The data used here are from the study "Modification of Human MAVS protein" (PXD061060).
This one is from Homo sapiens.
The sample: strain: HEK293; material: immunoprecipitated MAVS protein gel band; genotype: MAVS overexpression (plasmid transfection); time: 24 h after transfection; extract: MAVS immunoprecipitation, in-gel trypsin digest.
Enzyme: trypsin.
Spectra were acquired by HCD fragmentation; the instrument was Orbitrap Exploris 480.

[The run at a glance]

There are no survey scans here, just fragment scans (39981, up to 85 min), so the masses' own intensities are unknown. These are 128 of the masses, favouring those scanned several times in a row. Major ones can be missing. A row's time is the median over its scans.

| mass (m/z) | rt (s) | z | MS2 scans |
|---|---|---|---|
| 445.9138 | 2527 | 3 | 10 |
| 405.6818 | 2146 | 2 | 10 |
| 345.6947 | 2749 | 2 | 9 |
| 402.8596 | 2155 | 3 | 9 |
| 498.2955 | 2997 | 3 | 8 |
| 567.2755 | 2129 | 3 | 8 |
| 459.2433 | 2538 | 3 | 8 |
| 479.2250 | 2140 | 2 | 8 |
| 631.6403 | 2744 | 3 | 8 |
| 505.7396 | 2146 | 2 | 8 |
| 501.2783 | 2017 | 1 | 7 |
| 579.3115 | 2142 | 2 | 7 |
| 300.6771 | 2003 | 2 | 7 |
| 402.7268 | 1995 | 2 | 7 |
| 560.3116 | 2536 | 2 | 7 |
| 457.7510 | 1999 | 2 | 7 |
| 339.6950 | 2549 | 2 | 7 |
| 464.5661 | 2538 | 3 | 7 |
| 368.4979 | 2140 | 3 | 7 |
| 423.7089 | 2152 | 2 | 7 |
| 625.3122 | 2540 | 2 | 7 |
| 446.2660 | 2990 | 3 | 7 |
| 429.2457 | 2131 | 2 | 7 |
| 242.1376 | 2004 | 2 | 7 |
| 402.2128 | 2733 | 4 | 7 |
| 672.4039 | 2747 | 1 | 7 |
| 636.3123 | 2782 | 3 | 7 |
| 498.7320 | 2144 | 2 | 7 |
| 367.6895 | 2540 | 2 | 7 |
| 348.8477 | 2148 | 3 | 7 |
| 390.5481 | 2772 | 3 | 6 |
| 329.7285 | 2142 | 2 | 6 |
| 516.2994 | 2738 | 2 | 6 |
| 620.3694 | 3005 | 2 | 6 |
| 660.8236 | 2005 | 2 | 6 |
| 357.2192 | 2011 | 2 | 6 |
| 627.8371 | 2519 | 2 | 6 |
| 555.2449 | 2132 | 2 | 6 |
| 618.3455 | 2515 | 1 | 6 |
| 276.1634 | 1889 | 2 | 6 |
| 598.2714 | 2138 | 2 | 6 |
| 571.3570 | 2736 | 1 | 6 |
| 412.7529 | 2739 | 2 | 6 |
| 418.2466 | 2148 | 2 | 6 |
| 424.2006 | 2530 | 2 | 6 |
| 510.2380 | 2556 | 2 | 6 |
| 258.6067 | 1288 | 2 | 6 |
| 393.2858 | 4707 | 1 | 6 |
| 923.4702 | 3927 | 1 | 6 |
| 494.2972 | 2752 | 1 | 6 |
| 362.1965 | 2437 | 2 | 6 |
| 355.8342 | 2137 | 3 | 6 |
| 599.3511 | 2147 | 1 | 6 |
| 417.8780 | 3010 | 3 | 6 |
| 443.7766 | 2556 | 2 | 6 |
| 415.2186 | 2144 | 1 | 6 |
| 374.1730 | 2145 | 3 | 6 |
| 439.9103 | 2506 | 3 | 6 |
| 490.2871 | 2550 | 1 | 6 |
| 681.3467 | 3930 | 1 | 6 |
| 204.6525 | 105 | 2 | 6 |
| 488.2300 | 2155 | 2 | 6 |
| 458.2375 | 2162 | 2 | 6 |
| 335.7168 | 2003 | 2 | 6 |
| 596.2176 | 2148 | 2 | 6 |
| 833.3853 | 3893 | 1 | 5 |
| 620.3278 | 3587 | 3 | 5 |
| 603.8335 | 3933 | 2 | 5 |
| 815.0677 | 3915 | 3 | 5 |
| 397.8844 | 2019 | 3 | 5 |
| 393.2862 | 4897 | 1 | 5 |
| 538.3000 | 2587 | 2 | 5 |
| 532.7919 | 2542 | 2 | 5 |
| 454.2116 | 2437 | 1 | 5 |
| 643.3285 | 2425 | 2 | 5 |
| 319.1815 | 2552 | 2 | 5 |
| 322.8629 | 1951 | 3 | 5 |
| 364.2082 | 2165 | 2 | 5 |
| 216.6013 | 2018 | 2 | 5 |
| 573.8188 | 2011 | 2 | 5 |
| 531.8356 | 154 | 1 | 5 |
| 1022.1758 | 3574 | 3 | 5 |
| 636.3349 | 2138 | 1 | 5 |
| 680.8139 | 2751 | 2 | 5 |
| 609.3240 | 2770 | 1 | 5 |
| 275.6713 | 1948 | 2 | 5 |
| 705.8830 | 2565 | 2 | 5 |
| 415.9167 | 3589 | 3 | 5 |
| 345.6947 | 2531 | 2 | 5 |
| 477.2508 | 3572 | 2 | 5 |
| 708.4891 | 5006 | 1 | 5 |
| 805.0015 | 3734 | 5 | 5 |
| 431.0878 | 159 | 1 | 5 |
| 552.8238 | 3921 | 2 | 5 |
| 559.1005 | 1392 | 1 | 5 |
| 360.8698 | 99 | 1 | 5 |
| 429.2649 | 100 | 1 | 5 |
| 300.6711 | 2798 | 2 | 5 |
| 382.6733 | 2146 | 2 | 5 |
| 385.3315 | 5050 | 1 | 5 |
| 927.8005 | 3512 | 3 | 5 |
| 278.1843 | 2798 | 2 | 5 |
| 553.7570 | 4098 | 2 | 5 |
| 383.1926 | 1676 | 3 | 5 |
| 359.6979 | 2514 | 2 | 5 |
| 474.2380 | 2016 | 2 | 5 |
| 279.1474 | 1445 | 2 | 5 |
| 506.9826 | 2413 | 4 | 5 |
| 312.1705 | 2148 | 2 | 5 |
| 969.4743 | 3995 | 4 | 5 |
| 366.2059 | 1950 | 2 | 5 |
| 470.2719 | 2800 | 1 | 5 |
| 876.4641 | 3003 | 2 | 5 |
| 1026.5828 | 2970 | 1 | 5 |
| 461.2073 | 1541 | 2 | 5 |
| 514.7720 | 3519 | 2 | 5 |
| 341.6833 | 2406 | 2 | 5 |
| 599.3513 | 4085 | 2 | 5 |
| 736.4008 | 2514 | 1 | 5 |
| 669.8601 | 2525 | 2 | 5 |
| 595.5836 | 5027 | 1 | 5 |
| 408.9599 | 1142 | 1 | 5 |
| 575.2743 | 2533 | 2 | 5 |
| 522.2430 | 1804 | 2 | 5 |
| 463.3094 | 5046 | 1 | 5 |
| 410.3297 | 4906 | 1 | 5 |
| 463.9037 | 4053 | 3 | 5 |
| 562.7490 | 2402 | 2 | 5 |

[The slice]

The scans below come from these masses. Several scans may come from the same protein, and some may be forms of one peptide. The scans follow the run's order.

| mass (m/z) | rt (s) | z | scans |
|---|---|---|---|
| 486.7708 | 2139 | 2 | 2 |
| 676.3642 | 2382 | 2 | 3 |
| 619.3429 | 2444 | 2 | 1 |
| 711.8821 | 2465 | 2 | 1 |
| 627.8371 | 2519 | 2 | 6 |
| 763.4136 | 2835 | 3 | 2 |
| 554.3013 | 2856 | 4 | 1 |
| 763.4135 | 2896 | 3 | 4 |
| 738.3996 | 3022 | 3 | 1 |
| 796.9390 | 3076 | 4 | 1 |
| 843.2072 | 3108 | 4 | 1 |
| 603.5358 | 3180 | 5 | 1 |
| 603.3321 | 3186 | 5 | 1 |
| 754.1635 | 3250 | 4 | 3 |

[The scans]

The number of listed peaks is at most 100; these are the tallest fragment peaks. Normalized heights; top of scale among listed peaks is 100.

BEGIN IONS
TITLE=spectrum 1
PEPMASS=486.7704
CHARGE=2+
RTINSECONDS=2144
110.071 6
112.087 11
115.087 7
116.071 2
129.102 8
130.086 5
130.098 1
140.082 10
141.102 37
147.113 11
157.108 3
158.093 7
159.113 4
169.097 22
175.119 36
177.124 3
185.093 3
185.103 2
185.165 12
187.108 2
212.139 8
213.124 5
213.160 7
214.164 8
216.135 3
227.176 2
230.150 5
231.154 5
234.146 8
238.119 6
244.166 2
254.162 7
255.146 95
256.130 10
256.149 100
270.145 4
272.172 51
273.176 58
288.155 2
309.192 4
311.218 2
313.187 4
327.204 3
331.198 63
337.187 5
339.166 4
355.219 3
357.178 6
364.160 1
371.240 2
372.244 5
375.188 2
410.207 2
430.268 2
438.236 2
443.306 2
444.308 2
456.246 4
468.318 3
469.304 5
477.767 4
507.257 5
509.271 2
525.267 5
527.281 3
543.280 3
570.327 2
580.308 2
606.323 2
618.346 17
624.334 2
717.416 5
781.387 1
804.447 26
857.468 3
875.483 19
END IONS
Ranking: {"PASVSTVPSK": 0.95}
Source protein: Mitochondrial antiviral-signaling protein (MAVS, Q7Z434)
Explained peaks: 147.113: y1 | 234.146: y2 | 331.198: y3 | 430.268: y4 | 618.346: y6 | 717.416: y7 | 804.447: y8 | 875.483: y9 | 169.097: b2 | 256.130: b3 | 543.280: b6 | 129.102: y1-H2O | 130.086: y1-NH3 | 216.135: y2-H2O | 313.187: y3-H2O | 857.468: y9-H2O | 238.119: b3-H2O | 337.187: b4-H2O | 525.267: b6-H2O | 624.334: b7-H2O | 141.102: a2 | 477.767: precursor-H2O++ | 270.145: VST-H2O internal | 288.155: VST internal | 375.188: SVST internal

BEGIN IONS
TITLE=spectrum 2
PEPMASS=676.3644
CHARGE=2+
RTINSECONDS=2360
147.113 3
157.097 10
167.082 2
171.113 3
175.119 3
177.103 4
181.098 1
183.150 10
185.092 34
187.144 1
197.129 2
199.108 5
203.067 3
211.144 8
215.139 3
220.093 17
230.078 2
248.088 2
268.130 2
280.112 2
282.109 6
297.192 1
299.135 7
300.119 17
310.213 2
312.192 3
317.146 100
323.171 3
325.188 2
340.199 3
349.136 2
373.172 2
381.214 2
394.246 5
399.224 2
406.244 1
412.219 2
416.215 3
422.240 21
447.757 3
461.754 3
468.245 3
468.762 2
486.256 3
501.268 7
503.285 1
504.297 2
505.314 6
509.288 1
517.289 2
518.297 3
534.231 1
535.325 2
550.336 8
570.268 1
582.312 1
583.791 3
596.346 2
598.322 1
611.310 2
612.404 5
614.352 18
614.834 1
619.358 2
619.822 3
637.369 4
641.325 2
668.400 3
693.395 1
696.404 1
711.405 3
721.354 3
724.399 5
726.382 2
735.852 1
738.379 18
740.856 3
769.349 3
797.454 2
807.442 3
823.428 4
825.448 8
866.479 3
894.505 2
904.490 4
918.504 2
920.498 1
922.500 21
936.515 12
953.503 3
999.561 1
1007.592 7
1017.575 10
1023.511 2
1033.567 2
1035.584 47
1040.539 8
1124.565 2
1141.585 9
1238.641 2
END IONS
Ranking: {"LPTSSKPPGAVPSN": 0.99}
Source protein: Mitochondrial antiviral-signaling protein (MAVS, Q7Z434)
Explained peaks: 220.093: y2 | 317.146: y3 | 416.215: y4 | 641.325: y7 | 738.379: y8 | 866.479: y9 | 953.503: y10 | 1040.539: y11 | 1141.585: y12 | 1238.641: y13 | 619.822: y13++ | 211.144: b2 | 312.192: b3 | 399.224: b4 | 486.256: b5 | 614.352: b6 | 711.405: b7 | 936.515: b10 | 468.762: b10++ | 1035.584: b11 | 518.297: b11++ | 203.067: y2-NH3 | 299.135: y3-H2O | 300.119: y3-NH3 | 721.354: y8-NH3 | 1023.511: y11-NH3 | 1124.565: y12-NH3 | 611.310: y13-NH3++ | 381.214: b4-H2O | 468.245: b5-H2O | 596.346: b6-H2O | 693.395: b7-H2O | 918.504: b10-H2O | 1017.575: b11-H2O | 509.288: b11-H2O++ | 183.150: a2 | 1007.592: a11 | 157.097: PS-CO internal | 167.082: PS-H2O internal | 171.113: AV internal | 181.098: PT-H2O internal | 185.092: PS internal | 197.129: VP internal | 199.108: PT internal | 323.171: PPGA internal | 325.188: PGAV internal | 373.172: PTSS internal | 422.240: PPGAV internal | 501.268: PTSSK internal | 598.322: PTSSKP internal

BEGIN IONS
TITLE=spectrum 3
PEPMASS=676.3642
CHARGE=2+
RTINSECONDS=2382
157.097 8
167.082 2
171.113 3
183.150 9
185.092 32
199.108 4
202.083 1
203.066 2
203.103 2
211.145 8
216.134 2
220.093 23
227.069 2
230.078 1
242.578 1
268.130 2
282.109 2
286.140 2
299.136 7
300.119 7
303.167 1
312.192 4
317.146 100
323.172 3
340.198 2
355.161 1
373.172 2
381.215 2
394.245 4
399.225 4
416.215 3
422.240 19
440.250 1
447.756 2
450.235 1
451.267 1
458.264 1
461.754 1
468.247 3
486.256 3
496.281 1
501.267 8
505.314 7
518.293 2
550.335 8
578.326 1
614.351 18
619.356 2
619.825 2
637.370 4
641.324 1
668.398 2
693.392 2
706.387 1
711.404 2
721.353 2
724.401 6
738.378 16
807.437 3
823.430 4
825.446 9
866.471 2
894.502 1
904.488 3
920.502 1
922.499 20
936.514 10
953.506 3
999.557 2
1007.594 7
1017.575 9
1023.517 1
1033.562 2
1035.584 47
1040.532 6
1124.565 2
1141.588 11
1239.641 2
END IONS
Same precursor as scan 2 and at about the same time. Shared peaks include scan 2's y4, y7, y8, y9, y10, y11, y12 and y13++.
Ranking: {"LPTSSKPPGAVPSN": 0.99}
Source protein: Mitochondrial antiviral-signaling protein (MAVS, Q7Z434)
Explained peaks: 220.093: y2 | 317.146: y3 | 416.215: y4 | 641.324: y7 | 738.378: y8 | 866.471: y9 | 953.506: y10 | 1040.532: y11 | 1141.588: y12 | 619.825: y13++ | 211.145: b2 | 312.192: b3 | 399.225: b4 | 486.256: b5 | 614.351: b6 | 711.404: b7 | 936.514: b10 | 1035.584: b11 | 518.293: b11++ | 202.083: y2-H2O | 203.066: y2-NH3 | 299.136: y3-H2O | 300.119: y3-NH3 | 721.353: y8-NH3 | 1023.517: y11-NH3 | 1124.565: y12-NH3 | 381.215: b4-H2O | 468.247: b5-H2O | 693.392: b7-H2O | 1017.575: b11-H2O | 183.150: a2 | 458.264: a5 | 1007.594: a11 | 157.097: PS-CO internal | 167.082: PS-H2O internal | 171.113: AV internal | 185.092: PS internal | 199.108: PT internal | 216.134: SK internal | 268.130: PTS-H2O internal | 286.140: PTS internal | 303.167: SSK internal | 323.172: PPGA internal | 373.172: PTSS internal | 422.240: PPGAV internal | 501.267: PTSSK internal

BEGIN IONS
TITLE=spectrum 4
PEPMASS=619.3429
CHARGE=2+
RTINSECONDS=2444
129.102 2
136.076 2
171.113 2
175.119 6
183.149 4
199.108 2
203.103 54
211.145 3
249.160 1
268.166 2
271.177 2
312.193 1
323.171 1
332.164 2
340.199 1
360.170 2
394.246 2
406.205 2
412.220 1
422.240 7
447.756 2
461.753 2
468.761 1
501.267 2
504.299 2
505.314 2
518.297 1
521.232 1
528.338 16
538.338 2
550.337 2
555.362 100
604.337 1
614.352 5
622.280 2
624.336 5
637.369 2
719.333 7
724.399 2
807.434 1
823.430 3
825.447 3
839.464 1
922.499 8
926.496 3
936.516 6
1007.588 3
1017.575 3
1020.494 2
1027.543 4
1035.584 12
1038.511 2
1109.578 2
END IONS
Compared with scan 3, this peptide measures about 114.04 Da lighter. The peaks in common include scan 3's b2, b3, b6, b10, b11 and b11++. Shifted by that mass: scan 3's y3 to 203.103 (y2 here), y8 to 624.336 (y7 here), y10 to 839.464 (y9 here), y11 to 926.496 (y10 here), y12 to 1027.543 (y11 here).
Ranking: {"LPTSSKPPGAVPS": 0.99}
Source protein: Mitochondrial antiviral-signaling protein (MAVS, Q7Z434)
Explained peaks: 203.103: y2 | 624.336: y7 | 839.464: y9 | 926.496: y10 | 1027.543: y11 | 211.145: b2 | 312.193: b3 | 614.352: b6 | 936.516: b10 | 468.761: b10++ | 1035.584: b11 | 518.297: b11++ | 412.220: y5-H2O | 1017.575: b11-H2O | 183.149: a2 | 1007.588: a11 | 268.166: AVP internal | 323.171: PPGA internal | 422.240: PPGAV internal | 501.267: PTSSK internal

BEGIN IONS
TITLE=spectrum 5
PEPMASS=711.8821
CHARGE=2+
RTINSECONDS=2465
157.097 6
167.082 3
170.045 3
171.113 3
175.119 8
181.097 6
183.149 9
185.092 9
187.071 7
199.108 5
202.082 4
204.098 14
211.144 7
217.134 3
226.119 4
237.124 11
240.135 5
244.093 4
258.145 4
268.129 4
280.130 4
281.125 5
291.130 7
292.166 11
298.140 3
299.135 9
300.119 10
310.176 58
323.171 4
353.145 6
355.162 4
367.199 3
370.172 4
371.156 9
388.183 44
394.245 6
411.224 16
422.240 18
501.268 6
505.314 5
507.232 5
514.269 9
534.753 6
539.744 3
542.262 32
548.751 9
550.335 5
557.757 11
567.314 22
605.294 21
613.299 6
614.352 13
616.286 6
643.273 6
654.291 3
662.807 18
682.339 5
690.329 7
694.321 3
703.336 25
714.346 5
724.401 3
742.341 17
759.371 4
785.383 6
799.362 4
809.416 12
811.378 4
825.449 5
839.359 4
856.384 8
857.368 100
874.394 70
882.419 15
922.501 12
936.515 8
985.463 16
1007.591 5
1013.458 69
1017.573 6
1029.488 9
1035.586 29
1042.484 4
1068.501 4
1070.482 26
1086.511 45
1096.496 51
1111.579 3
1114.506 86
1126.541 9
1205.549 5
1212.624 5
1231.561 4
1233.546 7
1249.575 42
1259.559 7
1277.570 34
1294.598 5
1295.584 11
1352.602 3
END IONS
Relative to scan 2, this peptide measures about 71.04 Da heavier. Shared peaks include that scan's b2, b6, b10 and b11. Moved by the same mass: that scan's y2 to 291.130 (y3 here), y3 to 388.183 (y4 here), y8 to 809.416 (y9 here), y11 to 1111.579 (y12 here), y12 to 1212.624 (y13 here).
Ranking: {"LPTSSKPPGAVPSNA": 0.90}
Source protein: Mitochondrial antiviral-signaling protein (MAVS, Q7Z434)
Explained peaks: 204.098: y2 | 291.130: y3 | 388.183: y4 | 809.416: y9 | 1111.579: y12 | 1212.624: y13 | 211.144: b2 | 614.352: b6 | 936.515: b10 | 1035.586: b11 | 187.071: y2-NH3 | 370.172: y4-H2O | 371.156: y4-NH3 | 1017.573: b11-H2O | 183.149: a2 | 1007.591: a11

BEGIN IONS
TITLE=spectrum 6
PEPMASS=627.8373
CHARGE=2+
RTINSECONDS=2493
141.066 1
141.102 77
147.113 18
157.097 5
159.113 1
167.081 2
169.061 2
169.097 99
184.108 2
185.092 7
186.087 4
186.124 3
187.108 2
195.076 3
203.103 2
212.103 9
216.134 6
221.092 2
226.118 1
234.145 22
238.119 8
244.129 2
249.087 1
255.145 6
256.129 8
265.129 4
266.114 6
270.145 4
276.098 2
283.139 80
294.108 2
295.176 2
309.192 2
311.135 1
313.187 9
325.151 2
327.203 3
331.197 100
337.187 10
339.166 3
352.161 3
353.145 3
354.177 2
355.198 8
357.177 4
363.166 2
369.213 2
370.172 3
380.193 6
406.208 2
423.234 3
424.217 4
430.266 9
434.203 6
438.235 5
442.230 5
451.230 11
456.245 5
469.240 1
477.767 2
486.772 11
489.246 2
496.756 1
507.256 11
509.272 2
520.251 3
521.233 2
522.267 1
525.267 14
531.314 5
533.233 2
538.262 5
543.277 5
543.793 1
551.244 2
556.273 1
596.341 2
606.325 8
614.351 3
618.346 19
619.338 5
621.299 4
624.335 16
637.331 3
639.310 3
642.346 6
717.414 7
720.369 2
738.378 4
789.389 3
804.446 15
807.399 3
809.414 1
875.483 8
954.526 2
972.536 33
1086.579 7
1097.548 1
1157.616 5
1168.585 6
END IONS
Relative to scan 1, this peptide measures about 282.13 Da heavier. The peaks in common include scan 1's y1, y2, y3, y4, y6, y7, y8 and y9. Moved by the same mass: that scan's b3 to 538.262 (b6 here).
Ranking: {"PANPASVSTVPSK": 0.99}
Source protein: Mitochondrial antiviral-signaling protein (MAVS, Q7Z434)
Explained peaks: 147.113: y1 | 234.145: y2 | 331.197: y3 | 430.266: y4 | 531.314: y5 | 618.346: y6 | 717.414: y7 | 804.446: y8 | 875.483: y9 | 972.536: y10 | 486.772: y10++ | 1086.579: y11 | 543.793: y11++ | 1157.616: y12 | 169.097: b2 | 283.139: b3 | 380.193: b4 | 451.230: b5 | 538.262: b6 | 637.331: b7 | 216.134: y2-H2O | 313.187: y3-H2O | 954.526: y10-H2O | 477.767: y10-H2O++ | 265.129: b3-H2O | 266.114: b3-NH3 | 363.166: b4-NH3 | 434.203: b5-NH3 | 520.251: b6-H2O | 521.233: b6-NH3 | 807.399: b9-H2O | 141.102: a2 | 255.145: a3 | 423.234: a5 | 157.097: PS-CO internal | 159.113: SV-CO internal | 167.081: PS-H2O internal | 184.108: NP-CO internal | 185.092: PS internal | 186.087: AN internal | 187.108: SV internal | 212.103: NP internal | 238.119: PAS-H2O internal | 256.129: PAS internal | 354.177: ANPA internal | 355.198: PASV internal | 370.172: NPAS internal | 442.230: PASVS internal | 543.277: PASVST internal

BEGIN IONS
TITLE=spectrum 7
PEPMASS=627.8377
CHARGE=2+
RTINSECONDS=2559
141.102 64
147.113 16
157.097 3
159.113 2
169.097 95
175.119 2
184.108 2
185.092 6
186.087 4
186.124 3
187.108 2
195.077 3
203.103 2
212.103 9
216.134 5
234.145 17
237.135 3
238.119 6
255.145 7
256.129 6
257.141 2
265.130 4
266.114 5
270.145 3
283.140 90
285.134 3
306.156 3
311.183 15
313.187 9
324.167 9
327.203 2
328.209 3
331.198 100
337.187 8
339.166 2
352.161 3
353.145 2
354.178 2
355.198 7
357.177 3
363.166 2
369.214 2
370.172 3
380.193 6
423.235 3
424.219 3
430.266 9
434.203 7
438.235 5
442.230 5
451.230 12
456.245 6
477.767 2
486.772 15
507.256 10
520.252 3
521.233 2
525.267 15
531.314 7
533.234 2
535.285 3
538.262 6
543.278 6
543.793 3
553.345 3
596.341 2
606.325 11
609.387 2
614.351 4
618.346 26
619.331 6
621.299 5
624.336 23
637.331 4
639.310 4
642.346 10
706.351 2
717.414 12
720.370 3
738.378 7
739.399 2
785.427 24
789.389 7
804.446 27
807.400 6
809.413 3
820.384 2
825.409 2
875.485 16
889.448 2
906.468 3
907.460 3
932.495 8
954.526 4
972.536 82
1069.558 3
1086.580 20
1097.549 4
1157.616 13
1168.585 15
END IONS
Same precursor as scan 6. The peaks in common include scan 6's y7, y8, y9, y10, y10++, y11, y11++ and y12.
Ranking: {"PANPASVSTVPSK": 0.99}
Source protein: Mitochondrial antiviral-signaling protein (MAVS, Q7Z434)
Explained peaks: 147.113: y1 | 234.145: y2 | 331.198: y3 | 430.266: y4 | 531.314: y5 | 618.346: y6 | 717.414: y7 | 804.446: y8 | 875.485: y9 | 972.536: y10 | 486.772: y10++ | 1086.580: y11 | 543.793: y11++ | 1157.616: y12 | 169.097: b2 | 283.140: b3 | 380.193: b4 | 451.230: b5 | 538.262: b6 | 637.331: b7 | 825.409: b9 | 216.134: y2-H2O | 313.187: y3-H2O | 954.526: y10-H2O | 477.767: y10-H2O++ | 1069.558: y11-NH3 | 535.285: y11-NH3++ | 265.130: b3-H2O | 266.114: b3-NH3 | 363.166: b4-NH3 | 434.203: b5-NH3 | 520.252: b6-H2O | 521.233: b6-NH3 | 706.351: b8-H2O | 807.400: b9-H2O | 906.468: b10-H2O | 907.460: b10-NH3 | 141.102: a2 | 255.145: a3 | 423.235: a5 | 619.331: precursor-NH3++ | 157.097: PS-CO internal | 159.113: SV-CO internal | 184.108: NP-CO internal | 185.092: PS internal | 186.087: AN internal | 187.108: SV internal | 212.103: NP internal | 238.119: PAS-H2O internal | 256.129: PAS internal | 354.178: ANPA internal | 355.198: PASV internal | 370.172: NPAS internal | 442.230: PASVS internal | 543.278: PASVST internal

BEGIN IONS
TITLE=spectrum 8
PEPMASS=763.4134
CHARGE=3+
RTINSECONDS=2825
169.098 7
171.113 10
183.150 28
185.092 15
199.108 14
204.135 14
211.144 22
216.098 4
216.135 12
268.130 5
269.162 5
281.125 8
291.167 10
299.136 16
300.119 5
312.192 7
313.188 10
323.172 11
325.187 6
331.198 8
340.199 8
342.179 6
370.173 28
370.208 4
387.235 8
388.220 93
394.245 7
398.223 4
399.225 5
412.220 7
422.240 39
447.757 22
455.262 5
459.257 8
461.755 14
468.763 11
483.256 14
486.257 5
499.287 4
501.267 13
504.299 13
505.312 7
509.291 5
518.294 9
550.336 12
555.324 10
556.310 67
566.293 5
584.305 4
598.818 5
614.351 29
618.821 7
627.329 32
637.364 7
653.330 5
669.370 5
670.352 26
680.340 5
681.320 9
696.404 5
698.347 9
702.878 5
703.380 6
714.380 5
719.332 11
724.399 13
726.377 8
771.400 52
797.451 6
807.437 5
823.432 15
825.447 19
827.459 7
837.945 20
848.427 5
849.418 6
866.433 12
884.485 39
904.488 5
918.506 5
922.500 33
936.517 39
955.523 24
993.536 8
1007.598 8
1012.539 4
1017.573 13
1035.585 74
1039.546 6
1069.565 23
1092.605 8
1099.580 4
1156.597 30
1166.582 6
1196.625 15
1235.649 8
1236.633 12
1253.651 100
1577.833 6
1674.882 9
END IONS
Ranking: unidentified

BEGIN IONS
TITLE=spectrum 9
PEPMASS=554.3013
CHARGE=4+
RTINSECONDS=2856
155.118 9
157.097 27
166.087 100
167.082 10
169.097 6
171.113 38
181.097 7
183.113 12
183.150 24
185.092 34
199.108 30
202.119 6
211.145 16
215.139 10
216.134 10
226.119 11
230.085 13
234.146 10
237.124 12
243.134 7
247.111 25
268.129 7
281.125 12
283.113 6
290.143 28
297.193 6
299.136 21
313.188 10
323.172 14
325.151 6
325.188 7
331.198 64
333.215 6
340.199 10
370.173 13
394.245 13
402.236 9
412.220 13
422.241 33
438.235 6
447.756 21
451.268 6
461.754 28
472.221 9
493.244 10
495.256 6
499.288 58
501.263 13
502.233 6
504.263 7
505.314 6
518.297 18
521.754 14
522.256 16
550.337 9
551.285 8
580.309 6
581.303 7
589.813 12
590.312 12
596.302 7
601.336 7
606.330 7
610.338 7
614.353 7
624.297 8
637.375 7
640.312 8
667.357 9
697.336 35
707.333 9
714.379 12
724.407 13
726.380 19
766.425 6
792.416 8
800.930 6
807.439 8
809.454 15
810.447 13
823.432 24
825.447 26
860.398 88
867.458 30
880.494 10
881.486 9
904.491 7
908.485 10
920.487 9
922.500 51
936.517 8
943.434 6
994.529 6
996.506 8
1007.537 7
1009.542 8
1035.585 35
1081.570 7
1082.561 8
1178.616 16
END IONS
Ranking: {"LPTSSKPPGAVPSNALTN[Ammonia-loss]PAPSK": 0.35, "LPTSSKPPGAVPSN[Ammonia-loss]ALTNPAPSK": 0.30, "other": 0.35}
The site of the modification is ambiguous.
Source protein: Mitochondrial antiviral-signaling protein (MAVS, Q7Z434), if the peptide is right
Explained peaks (first sequence): 234.146: y2 | 331.198: y3 | 402.236: y4 | 499.288: y5 | 596.302: y6 | 1082.561: y11 | 590.312: y12++ | 800.930: y17++ | 908.485: y19++ | 211.145: b2 | 614.353: b6 | 936.517: b10 | 1035.585: b11 | 518.297: b11++ | 610.338: b13++ | 667.357: b14++ | 216.134: y2-H2O | 313.188: y3-H2O | 157.097: y3-H2O++ | 290.143: y6-NH3++ | 581.303: y12-H2O++ | 601.336: b13-H2O++ | 183.150: a2 | 226.119: PGA internal | 281.125: PSN-H2O internal | 299.136: PSN internal | 323.172: PPGA internal | 325.188: PGAV internal | 370.173: PSNA internal | 422.241: PPGAV internal

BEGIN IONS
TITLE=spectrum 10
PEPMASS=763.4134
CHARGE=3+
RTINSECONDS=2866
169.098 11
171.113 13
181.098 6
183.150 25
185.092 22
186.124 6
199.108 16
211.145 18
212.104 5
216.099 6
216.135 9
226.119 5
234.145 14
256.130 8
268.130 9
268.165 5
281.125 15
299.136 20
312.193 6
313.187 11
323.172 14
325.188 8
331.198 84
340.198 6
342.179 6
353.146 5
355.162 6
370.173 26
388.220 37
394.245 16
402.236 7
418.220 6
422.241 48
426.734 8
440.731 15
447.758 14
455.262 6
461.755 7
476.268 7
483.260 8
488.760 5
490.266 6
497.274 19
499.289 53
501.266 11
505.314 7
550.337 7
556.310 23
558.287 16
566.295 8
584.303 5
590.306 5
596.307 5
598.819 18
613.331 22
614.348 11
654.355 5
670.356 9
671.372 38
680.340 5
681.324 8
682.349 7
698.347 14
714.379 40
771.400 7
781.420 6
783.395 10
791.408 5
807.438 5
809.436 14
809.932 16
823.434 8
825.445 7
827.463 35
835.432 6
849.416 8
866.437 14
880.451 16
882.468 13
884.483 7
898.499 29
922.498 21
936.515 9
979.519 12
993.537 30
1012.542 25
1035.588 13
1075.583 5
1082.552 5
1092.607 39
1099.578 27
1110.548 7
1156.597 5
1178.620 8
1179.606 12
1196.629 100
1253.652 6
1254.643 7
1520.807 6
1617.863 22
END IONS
Ranking: {"LPTSSK[Carbamidomethyl]PPGAVPSNALTNPAPSK": 0.70, "other": 0.30}
Source protein: Mitochondrial antiviral-signaling protein (MAVS, Q7Z434), if the peptide is right
Explained peaks: 234.145: y2 | 331.198: y3 | 402.236: y4 | 499.289: y5 | 613.331: y6 | 714.379: y7 | 827.463: y8 | 898.499: y9 | 1012.542: y10 | 1099.578: y11 | 1196.629: y12 | 598.819: y12++ | 1520.807: y16 | 1617.863: y17 | 809.436: y17++ | 211.145: b2 | 312.193: b3 | 671.372: b6 | 922.498: b9 | 461.755: b9++ | 993.537: b10 | 497.274: b10++ | 1092.607: b11 | 979.519: b20++ | 216.135: y2-H2O | 313.187: y3-H2O | 596.307: y6-NH3 | 1082.552: y11-NH3 | 1178.620: y12-H2O | 1179.606: y12-NH3 | 590.306: y12-NH3++ | 488.760: b10-NH3++ | 1075.583: b11-NH3 | 183.150: a2 | 169.098: PA internal | 171.113: AV internal | 181.098: PT-H2O internal | 185.092: PS internal | 199.108: PT internal | 212.104: NP internal | 216.099: TN internal | 226.119: PGA internal | 256.130: APS internal | 268.165: AVP internal | 281.125: PSN-H2O internal | 299.136: PSN internal | 323.172: PPGA internal | 325.188: PGAV internal | 370.173: PSNA internal | 422.241: PPGAV internal | 483.260: PSNAL internal | 558.287: PTSSK[Carbamidomethyl] internal | 584.303: PSNALT internal | 809.932: y17++ 13C

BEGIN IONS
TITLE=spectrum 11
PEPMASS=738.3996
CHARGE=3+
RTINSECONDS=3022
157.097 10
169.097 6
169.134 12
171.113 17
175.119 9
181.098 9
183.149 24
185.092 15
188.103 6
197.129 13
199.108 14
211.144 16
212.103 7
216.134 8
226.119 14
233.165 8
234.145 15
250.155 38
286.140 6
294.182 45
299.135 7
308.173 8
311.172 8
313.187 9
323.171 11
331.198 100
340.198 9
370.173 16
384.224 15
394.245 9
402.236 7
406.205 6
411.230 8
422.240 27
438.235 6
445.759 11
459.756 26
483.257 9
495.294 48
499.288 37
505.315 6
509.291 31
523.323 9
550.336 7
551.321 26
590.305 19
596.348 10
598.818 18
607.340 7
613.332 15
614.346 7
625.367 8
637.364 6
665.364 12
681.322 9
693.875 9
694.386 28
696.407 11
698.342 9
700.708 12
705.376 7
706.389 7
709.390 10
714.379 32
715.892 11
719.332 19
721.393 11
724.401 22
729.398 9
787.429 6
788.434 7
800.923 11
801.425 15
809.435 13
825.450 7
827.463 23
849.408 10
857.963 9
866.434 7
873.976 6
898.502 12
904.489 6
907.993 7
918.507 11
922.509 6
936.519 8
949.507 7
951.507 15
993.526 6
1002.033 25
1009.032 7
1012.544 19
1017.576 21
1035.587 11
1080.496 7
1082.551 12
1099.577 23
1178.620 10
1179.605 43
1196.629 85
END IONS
Ranking: {"LPTSS[Dehydrated]KPPGAVPSNALTNPAPSK": 0.80, "LPTS[Dehydrated]SKPPGAVPSNALTNPAPSK": 0.10}
The site of the modification is ambiguous.
Source protein: Mitochondrial antiviral-signaling protein (MAVS, Q7Z434)
Explained peaks (first sequence): 234.145: y2 | 331.198: y3 | 402.236: y4 | 499.288: y5 | 613.332: y6 | 714.379: y7 | 827.463: y8 | 898.502: y9 | 1012.544: y10 | 1099.577: y11 | 1196.629: y12 | 598.818: y12++ | 809.435: y17++ | 907.993: y19++ | 951.507: y20++ | 1002.033: y21++ | 700.708: y22+++ | 211.144: b2 | 918.507: b10 | 459.756: b10++ | 1017.576: b11 | 509.291: b11++ | 693.875: b15++ | 857.963: b18++ | 216.134: y2-H2O | 313.187: y3-H2O | 157.097: y3-H2O++ | 384.224: y4-H2O | 1082.551: y11-NH3 | 1178.620: y12-H2O | 1179.605: y12-NH3 | 590.305: y12-NH3++ | 993.526: y21-NH3++ | 294.182: b3-H2O | 183.149: a2 | 169.097: PA internal | 169.134: VP-CO internal | 171.113: AV internal | 181.098: PT-H2O internal | 185.092: PS internal | 197.129: VP internal | 199.108: PT internal | 212.103: NP internal | 226.119: PGA internal | 286.140: PTS internal | 299.135: PSN internal | 323.171: PPGA internal | 370.173: PSNA internal | 422.240: PPGAV internal | 483.257: PTSS[Dehydrated]K internal

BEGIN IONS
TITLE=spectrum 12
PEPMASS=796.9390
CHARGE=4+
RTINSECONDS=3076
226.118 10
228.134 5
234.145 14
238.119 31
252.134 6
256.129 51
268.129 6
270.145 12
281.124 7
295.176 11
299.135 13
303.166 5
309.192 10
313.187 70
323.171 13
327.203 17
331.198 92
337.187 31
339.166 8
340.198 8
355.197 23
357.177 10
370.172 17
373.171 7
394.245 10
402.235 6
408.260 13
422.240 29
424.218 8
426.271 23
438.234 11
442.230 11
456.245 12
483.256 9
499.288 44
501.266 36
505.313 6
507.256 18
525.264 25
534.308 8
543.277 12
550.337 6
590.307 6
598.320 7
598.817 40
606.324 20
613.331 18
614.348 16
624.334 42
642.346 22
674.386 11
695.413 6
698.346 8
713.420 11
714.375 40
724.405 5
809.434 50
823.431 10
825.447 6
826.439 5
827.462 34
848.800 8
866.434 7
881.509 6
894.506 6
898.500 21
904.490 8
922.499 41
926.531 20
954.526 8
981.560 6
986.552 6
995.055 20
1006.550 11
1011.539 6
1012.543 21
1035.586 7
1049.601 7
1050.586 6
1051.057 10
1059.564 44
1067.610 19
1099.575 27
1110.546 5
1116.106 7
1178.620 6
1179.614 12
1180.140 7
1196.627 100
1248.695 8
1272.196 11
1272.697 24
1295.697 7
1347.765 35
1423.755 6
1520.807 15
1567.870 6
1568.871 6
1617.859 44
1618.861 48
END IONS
Against scan 1, the neutral mass is about 2212.20 Da heavier. The peaks in common include scan 1's b3, b6, y2 and y3.
Ranking: {"PASVSTVPSKLPTSSKPPGAVPSNALTNPAPSK": 0.99}
Source protein: Mitochondrial antiviral-signaling protein (MAVS, Q7Z434)
Explained peaks: 234.145: y2 | 331.198: y3 | 402.235: y4 | 499.288: y5 | 613.331: y6 | 714.375: y7 | 827.462: y8 | 898.500: y9 | 1012.543: y10 | 1099.575: y11 | 1196.627: y12 | 598.817: y12++ | 1295.697: y13 | 1423.755: y15 | 1520.807: y16 | 1617.859: y17 | 809.434: y17++ | 1059.564: y22++ | 1116.106: y23++ | 1272.196: y26++ | 256.129: b3 | 355.197: b4 | 442.230: b5 | 543.277: b6 | 642.346: b7 | 826.439: b9 | 954.526: b10 | 1067.610: b11 | 534.308: b11++ | 1567.870: b16 | 995.055: b21++ | 313.187: y3-H2O | 1178.620: y12-H2O | 590.307: y12-NH3++ | 1051.057: y22-NH3++ | 238.119: b3-H2O | 337.187: b4-H2O | 424.218: b5-H2O | 525.264: b6-H2O | 624.334: b7-H2O | 1049.601: b11-H2O | 1050.586: b11-NH3 | 1248.695: b13-NH3 | 228.134: a3 | 327.203: a4 | 614.348: a7 | 926.531: a10 | 226.118: PGA internal | 252.134: PPG internal | 281.124: PSN-H2O internal | 299.135: PSN internal | 303.166: SSK internal | 323.171: PPGA internal | 370.172: PSNA internal | 373.171: PTSS internal | 422.240: PPGAV internal | 426.271: PSKL internal | 483.256: PSNAL internal | 501.266: PTSSK internal | 598.320: PTSSKP internal | 1272.697: y26++ 13C | 1568.871: b16 13C | 1618.861: y17 13C

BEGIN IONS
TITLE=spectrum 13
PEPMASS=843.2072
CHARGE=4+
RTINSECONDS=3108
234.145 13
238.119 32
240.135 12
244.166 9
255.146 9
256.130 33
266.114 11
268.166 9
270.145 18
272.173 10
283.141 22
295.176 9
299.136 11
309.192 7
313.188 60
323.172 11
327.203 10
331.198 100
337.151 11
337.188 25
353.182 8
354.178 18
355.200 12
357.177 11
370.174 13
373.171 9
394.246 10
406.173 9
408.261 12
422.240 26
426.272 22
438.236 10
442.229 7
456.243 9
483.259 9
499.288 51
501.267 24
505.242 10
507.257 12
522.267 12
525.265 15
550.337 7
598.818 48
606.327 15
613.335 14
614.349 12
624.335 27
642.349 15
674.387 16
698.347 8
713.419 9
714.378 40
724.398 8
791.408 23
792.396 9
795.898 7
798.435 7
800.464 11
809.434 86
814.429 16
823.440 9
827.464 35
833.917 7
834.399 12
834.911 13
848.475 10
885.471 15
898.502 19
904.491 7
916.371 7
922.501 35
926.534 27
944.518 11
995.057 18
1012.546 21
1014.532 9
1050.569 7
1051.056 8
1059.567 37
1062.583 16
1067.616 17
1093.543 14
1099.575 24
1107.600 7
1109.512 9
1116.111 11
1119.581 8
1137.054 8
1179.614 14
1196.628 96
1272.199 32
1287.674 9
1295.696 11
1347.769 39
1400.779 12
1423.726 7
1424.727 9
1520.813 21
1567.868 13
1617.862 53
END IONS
Compared with scan 12, this peptide measures about 185.07 Da heavier. Shared peaks include that scan's y12, y12++, y13, y16, y17, y17++, y22++ and y23++.
Ranking: {"ANPASVSTVPSKLPTSSKPPGAVPSNALTNPAPSK": 0.99}
Source protein: Mitochondrial antiviral-signaling protein (MAVS, Q7Z434)
Explained peaks: 234.145: y2 | 331.198: y3 | 499.288: y5 | 613.335: y6 | 714.378: y7 | 827.464: y8 | 898.502: y9 | 1012.546: y10 | 1099.575: y11 | 1196.628: y12 | 598.818: y12++ | 1295.696: y13 | 1520.813: y16 | 1617.862: y17 | 809.434: y17++ | 1059.567: y22++ | 1116.111: y23++ | 848.475: y26+++ | 283.141: b3 | 354.178: b4 | 313.188: y3-H2O | 1050.569: y22-H2O++ | 1051.056: y22-NH3++ | 1107.600: y23-NH3++ | 266.114: b3-NH3 | 337.151: b4-NH3 | 522.267: b6-H2O | 255.146: a3 | 238.119: PAS-H2O internal | 256.130: PAS internal | 268.166: AVP internal | 299.136: PSN internal | 323.172: PPGA internal | 353.182: PAPS internal | 355.200: PASV internal | 370.174: NPAS internal | 373.171: PTSS internal | 422.240: PPGAV internal | 426.272: PSKL internal | 442.229: PASVS internal | 483.259: PSNAL internal | 501.267: PTSSK internal

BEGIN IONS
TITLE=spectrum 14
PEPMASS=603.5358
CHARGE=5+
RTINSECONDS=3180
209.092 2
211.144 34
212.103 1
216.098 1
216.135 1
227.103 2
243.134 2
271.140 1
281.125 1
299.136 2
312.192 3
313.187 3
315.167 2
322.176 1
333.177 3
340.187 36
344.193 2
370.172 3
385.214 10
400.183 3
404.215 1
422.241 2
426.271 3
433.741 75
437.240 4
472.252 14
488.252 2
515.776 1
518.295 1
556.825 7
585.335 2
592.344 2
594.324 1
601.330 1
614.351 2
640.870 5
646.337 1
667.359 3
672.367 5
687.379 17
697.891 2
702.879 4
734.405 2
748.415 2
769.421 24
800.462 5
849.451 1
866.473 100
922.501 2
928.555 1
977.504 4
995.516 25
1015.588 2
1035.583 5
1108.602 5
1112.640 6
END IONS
Ranking: {"LPTSSKPPGAVPSNALTNPAPSKLPINSTR with an M+1 precursor": 0.99}
Source protein: Mitochondrial antiviral-signaling protein (MAVS, Q7Z434)
Explained peaks: 687.379: y6 | 344.193: y6++ | 800.462: y7 | 928.555: y8 | 1015.588: y9 | 1112.640: y10 | 556.825: y10++ | 592.344: y11++ | 640.870: y12++ | 697.891: y13++ | 748.415: y14++ | 211.144: b2 | 312.192: b3 | 614.351: b6 | 1035.583: b11 | 518.295: b11++ | 667.359: b14++ | 702.879: b15++ | 601.330: b13-H2O++ | 281.125: PSN-H2O internal | 299.136: PSN internal | 313.187: SKP internal | 315.167: INS internal | 370.172: PSNA internal | 404.215: TSSK internal | 422.241: PPGAV internal | 426.271: PSKL internal

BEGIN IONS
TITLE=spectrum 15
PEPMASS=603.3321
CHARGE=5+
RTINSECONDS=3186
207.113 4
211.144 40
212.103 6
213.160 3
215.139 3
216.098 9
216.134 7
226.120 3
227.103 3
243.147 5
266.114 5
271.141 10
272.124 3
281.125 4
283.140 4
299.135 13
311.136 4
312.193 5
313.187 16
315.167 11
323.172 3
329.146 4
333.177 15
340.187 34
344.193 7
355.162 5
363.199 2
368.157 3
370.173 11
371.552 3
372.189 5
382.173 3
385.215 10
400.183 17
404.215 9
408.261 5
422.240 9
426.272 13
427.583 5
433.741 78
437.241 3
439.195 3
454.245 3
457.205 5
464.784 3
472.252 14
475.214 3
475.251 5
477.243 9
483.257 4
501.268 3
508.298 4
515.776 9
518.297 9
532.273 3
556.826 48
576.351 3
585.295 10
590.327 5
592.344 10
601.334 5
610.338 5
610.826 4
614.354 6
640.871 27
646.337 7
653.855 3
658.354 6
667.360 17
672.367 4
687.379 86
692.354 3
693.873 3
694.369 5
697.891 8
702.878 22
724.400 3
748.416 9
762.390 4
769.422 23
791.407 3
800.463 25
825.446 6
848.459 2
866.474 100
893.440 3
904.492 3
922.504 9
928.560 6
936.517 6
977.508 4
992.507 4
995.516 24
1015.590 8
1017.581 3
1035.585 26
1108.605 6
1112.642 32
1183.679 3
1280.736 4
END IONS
Relative to scan 5, this peptide measures about 1589.87 Da heavier. Recurring here: scan 5's b2, b6, b10 and b11.
Ranking: {"LPTSSKPPGAVPSNALTNPAPSKLPINSTR": 0.90}
Source protein: Mitochondrial antiviral-signaling protein (MAVS, Q7Z434)
Explained peaks: 363.199: y3 | 477.243: y4 | 590.327: y5 | 687.379: y6 | 344.193: y6++ | 800.463: y7 | 928.560: y8 | 464.784: y8++ | 1015.590: y9 | 508.298: y9++ | 1112.642: y10 | 556.826: y10++ | 371.552: y10+++ | 1183.679: y11 | 592.344: y11++ | 1280.736: y12 | 640.871: y12++ | 427.583: y12+++ | 697.891: y13++ | 748.416: y14++ | 211.144: b2 | 312.193: b3 | 614.354: b6 | 936.517: b10 | 1035.585: b11 | 518.297: b11++ | 610.338: b13++ | 667.360: b14++ | 702.878: b15++ | 848.459: b9-NH3 | 1017.581: b11-H2O | 601.334: b13-H2O++ | 658.354: b14-H2O++ | 693.873: b15-H2O++ | 212.103: NP internal | 215.139: LT internal | 216.098: TN internal | 216.134: SK internal | 226.120: PGA internal | 281.125: PSN-H2O internal | 283.140: NPA internal | 299.135: PSN internal | 313.187: SKP internal | 315.167: INS internal | 323.172: PPGA internal | 370.173: PSNA internal | 404.215: TSSK internal | 422.240: PPGAV internal | 426.272: PSKL internal | 483.257: PSNAL internal | 501.268: PTSSK internal

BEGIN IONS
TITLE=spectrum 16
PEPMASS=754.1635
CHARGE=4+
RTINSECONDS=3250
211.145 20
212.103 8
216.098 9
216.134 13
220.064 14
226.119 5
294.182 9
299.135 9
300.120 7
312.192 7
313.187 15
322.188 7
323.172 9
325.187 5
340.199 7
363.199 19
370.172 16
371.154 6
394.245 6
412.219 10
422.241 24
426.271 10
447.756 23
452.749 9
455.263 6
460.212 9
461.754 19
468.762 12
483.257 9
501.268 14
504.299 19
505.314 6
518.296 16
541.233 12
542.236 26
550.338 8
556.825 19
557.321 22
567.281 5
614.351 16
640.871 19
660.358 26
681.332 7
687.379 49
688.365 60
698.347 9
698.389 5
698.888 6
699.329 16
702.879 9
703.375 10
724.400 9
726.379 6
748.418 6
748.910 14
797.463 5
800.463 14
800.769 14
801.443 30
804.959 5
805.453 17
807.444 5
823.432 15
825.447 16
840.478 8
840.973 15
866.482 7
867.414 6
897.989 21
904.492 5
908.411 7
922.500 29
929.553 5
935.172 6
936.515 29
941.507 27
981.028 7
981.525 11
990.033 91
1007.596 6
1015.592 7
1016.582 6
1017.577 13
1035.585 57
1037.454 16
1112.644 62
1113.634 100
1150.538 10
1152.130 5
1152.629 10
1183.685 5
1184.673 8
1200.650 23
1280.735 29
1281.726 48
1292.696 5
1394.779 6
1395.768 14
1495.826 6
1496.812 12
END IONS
Relative to scan 15, this peptide measures about 1.00 Da heavier. Shared peaks include scan 15's y6, y7, y9, y10, y10++, y11, y12 and y12++. Moved by the same mass, divided by the ion's charge: that scan's y13++ to 698.389, y14++ to 748.910.
Ranking: {"LPTSSKPPGAVPSNALTN[Deamidated]PAPSKLPINSTR": 0.90, "LPTSSKPPGAVPSN[Deamidated]ALTNPAPSKLPINSTR": 0.05}
The site of the modification is ambiguous.
Source protein: Mitochondrial antiviral-signaling protein (MAVS, Q7Z434)
Explained peaks (first sequence): 363.199: y3 | 687.379: y6 | 800.463: y7 | 1015.592: y9 | 1112.644: y10 | 556.825: y10++ | 1183.685: y11 | 1280.735: y12 | 640.871: y12++ | 1395.768: y13 | 698.389: y13++ | 1496.812: y14 | 748.910: y14++ | 805.453: y15++ | 840.973: y16++ | 897.989: y17++ | 941.507: y18++ | 990.033: y19++ | 660.358: y19+++ | 1152.130: y23++ | 1200.650: y24++ | 800.769: y24+++ | 935.172: y28+++ | 211.145: b2 | 312.192: b3 | 614.351: b6 | 936.515: b10 | 468.762: b10++ | 1035.585: b11 | 518.296: b11++ | 702.879: b15++ | 460.212: y4-NH3 | 981.028: y19-H2O++ | 981.525: y19-NH3++ | 294.182: b3-H2O | 1017.577: b11-H2O | 1007.596: a11 | 216.134: SK internal | 226.119: PGA internal | 299.135: PSN internal | 313.187: SKP internal | 323.172: PPGA internal | 325.187: PIN internal | 370.172: PSNA internal | 412.219: PINS internal | 422.241: PPGAV internal | 426.271: PSKL internal | 483.257: PSNAL internal | 501.268: PTSSK internal | 698.888: y13++ 13C | 703.375: b15++ 13C | 1152.629: y23++ 13C

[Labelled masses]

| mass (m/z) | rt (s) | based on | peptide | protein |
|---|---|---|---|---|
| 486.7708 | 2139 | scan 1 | PASVSTVPSK | MAVS |
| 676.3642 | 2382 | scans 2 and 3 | LPTSSKPPGAVPSN | MAVS |
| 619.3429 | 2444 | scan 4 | LPTSSKPPGAVPS | MAVS |
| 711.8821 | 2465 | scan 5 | LPTSSKPPGAVPSNA | MAVS |
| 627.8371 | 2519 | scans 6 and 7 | PANPASVSTVPSK | MAVS |
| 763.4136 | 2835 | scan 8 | unknown | - |
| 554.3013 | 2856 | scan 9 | LPTSSKPPGAVPSNALTN[Ammonia-loss]PAPSK (only a guess) | MAVS, if the peptide is right |
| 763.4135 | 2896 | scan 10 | LPTSSK[Carbamidomethyl]PPGAVPSNALTNPAPSK (uncertain) | MAVS, if the peptide is right |
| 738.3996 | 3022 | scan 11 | LPTSS[Dehydrated]KPPGAVPSNALTNPAPSK (site uncertain) | MAVS |
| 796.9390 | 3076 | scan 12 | PASVSTVPSKLPTSSKPPGAVPSNALTNPAPSK | MAVS |
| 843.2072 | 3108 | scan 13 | ANPASVSTVPSKLPTSSKPPGAVPSNALTNPAPSK | MAVS |
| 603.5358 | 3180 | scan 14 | LPTSSKPPGAVPSNALTNPAPSKLPINSTR with an M+1 precursor | MAVS |
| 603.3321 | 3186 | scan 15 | LPTSSKPPGAVPSNALTNPAPSKLPINSTR | MAVS |
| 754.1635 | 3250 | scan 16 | LPTSSKPPGAVPSNALTN[Deamidated]PAPSKLPINSTR (site uncertain) | MAVS |

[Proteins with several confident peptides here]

- Scans 1, 2, 3, 4, 5, 6, 7, 11, 12, 13, 14, 15 and 16: 9 peptides of Mitochondrial antiviral-signaling protein (MAVS, Q7Z434). These scans cover residues 313-355 of its 540 residues. Scans 9 and 10 may belong here too.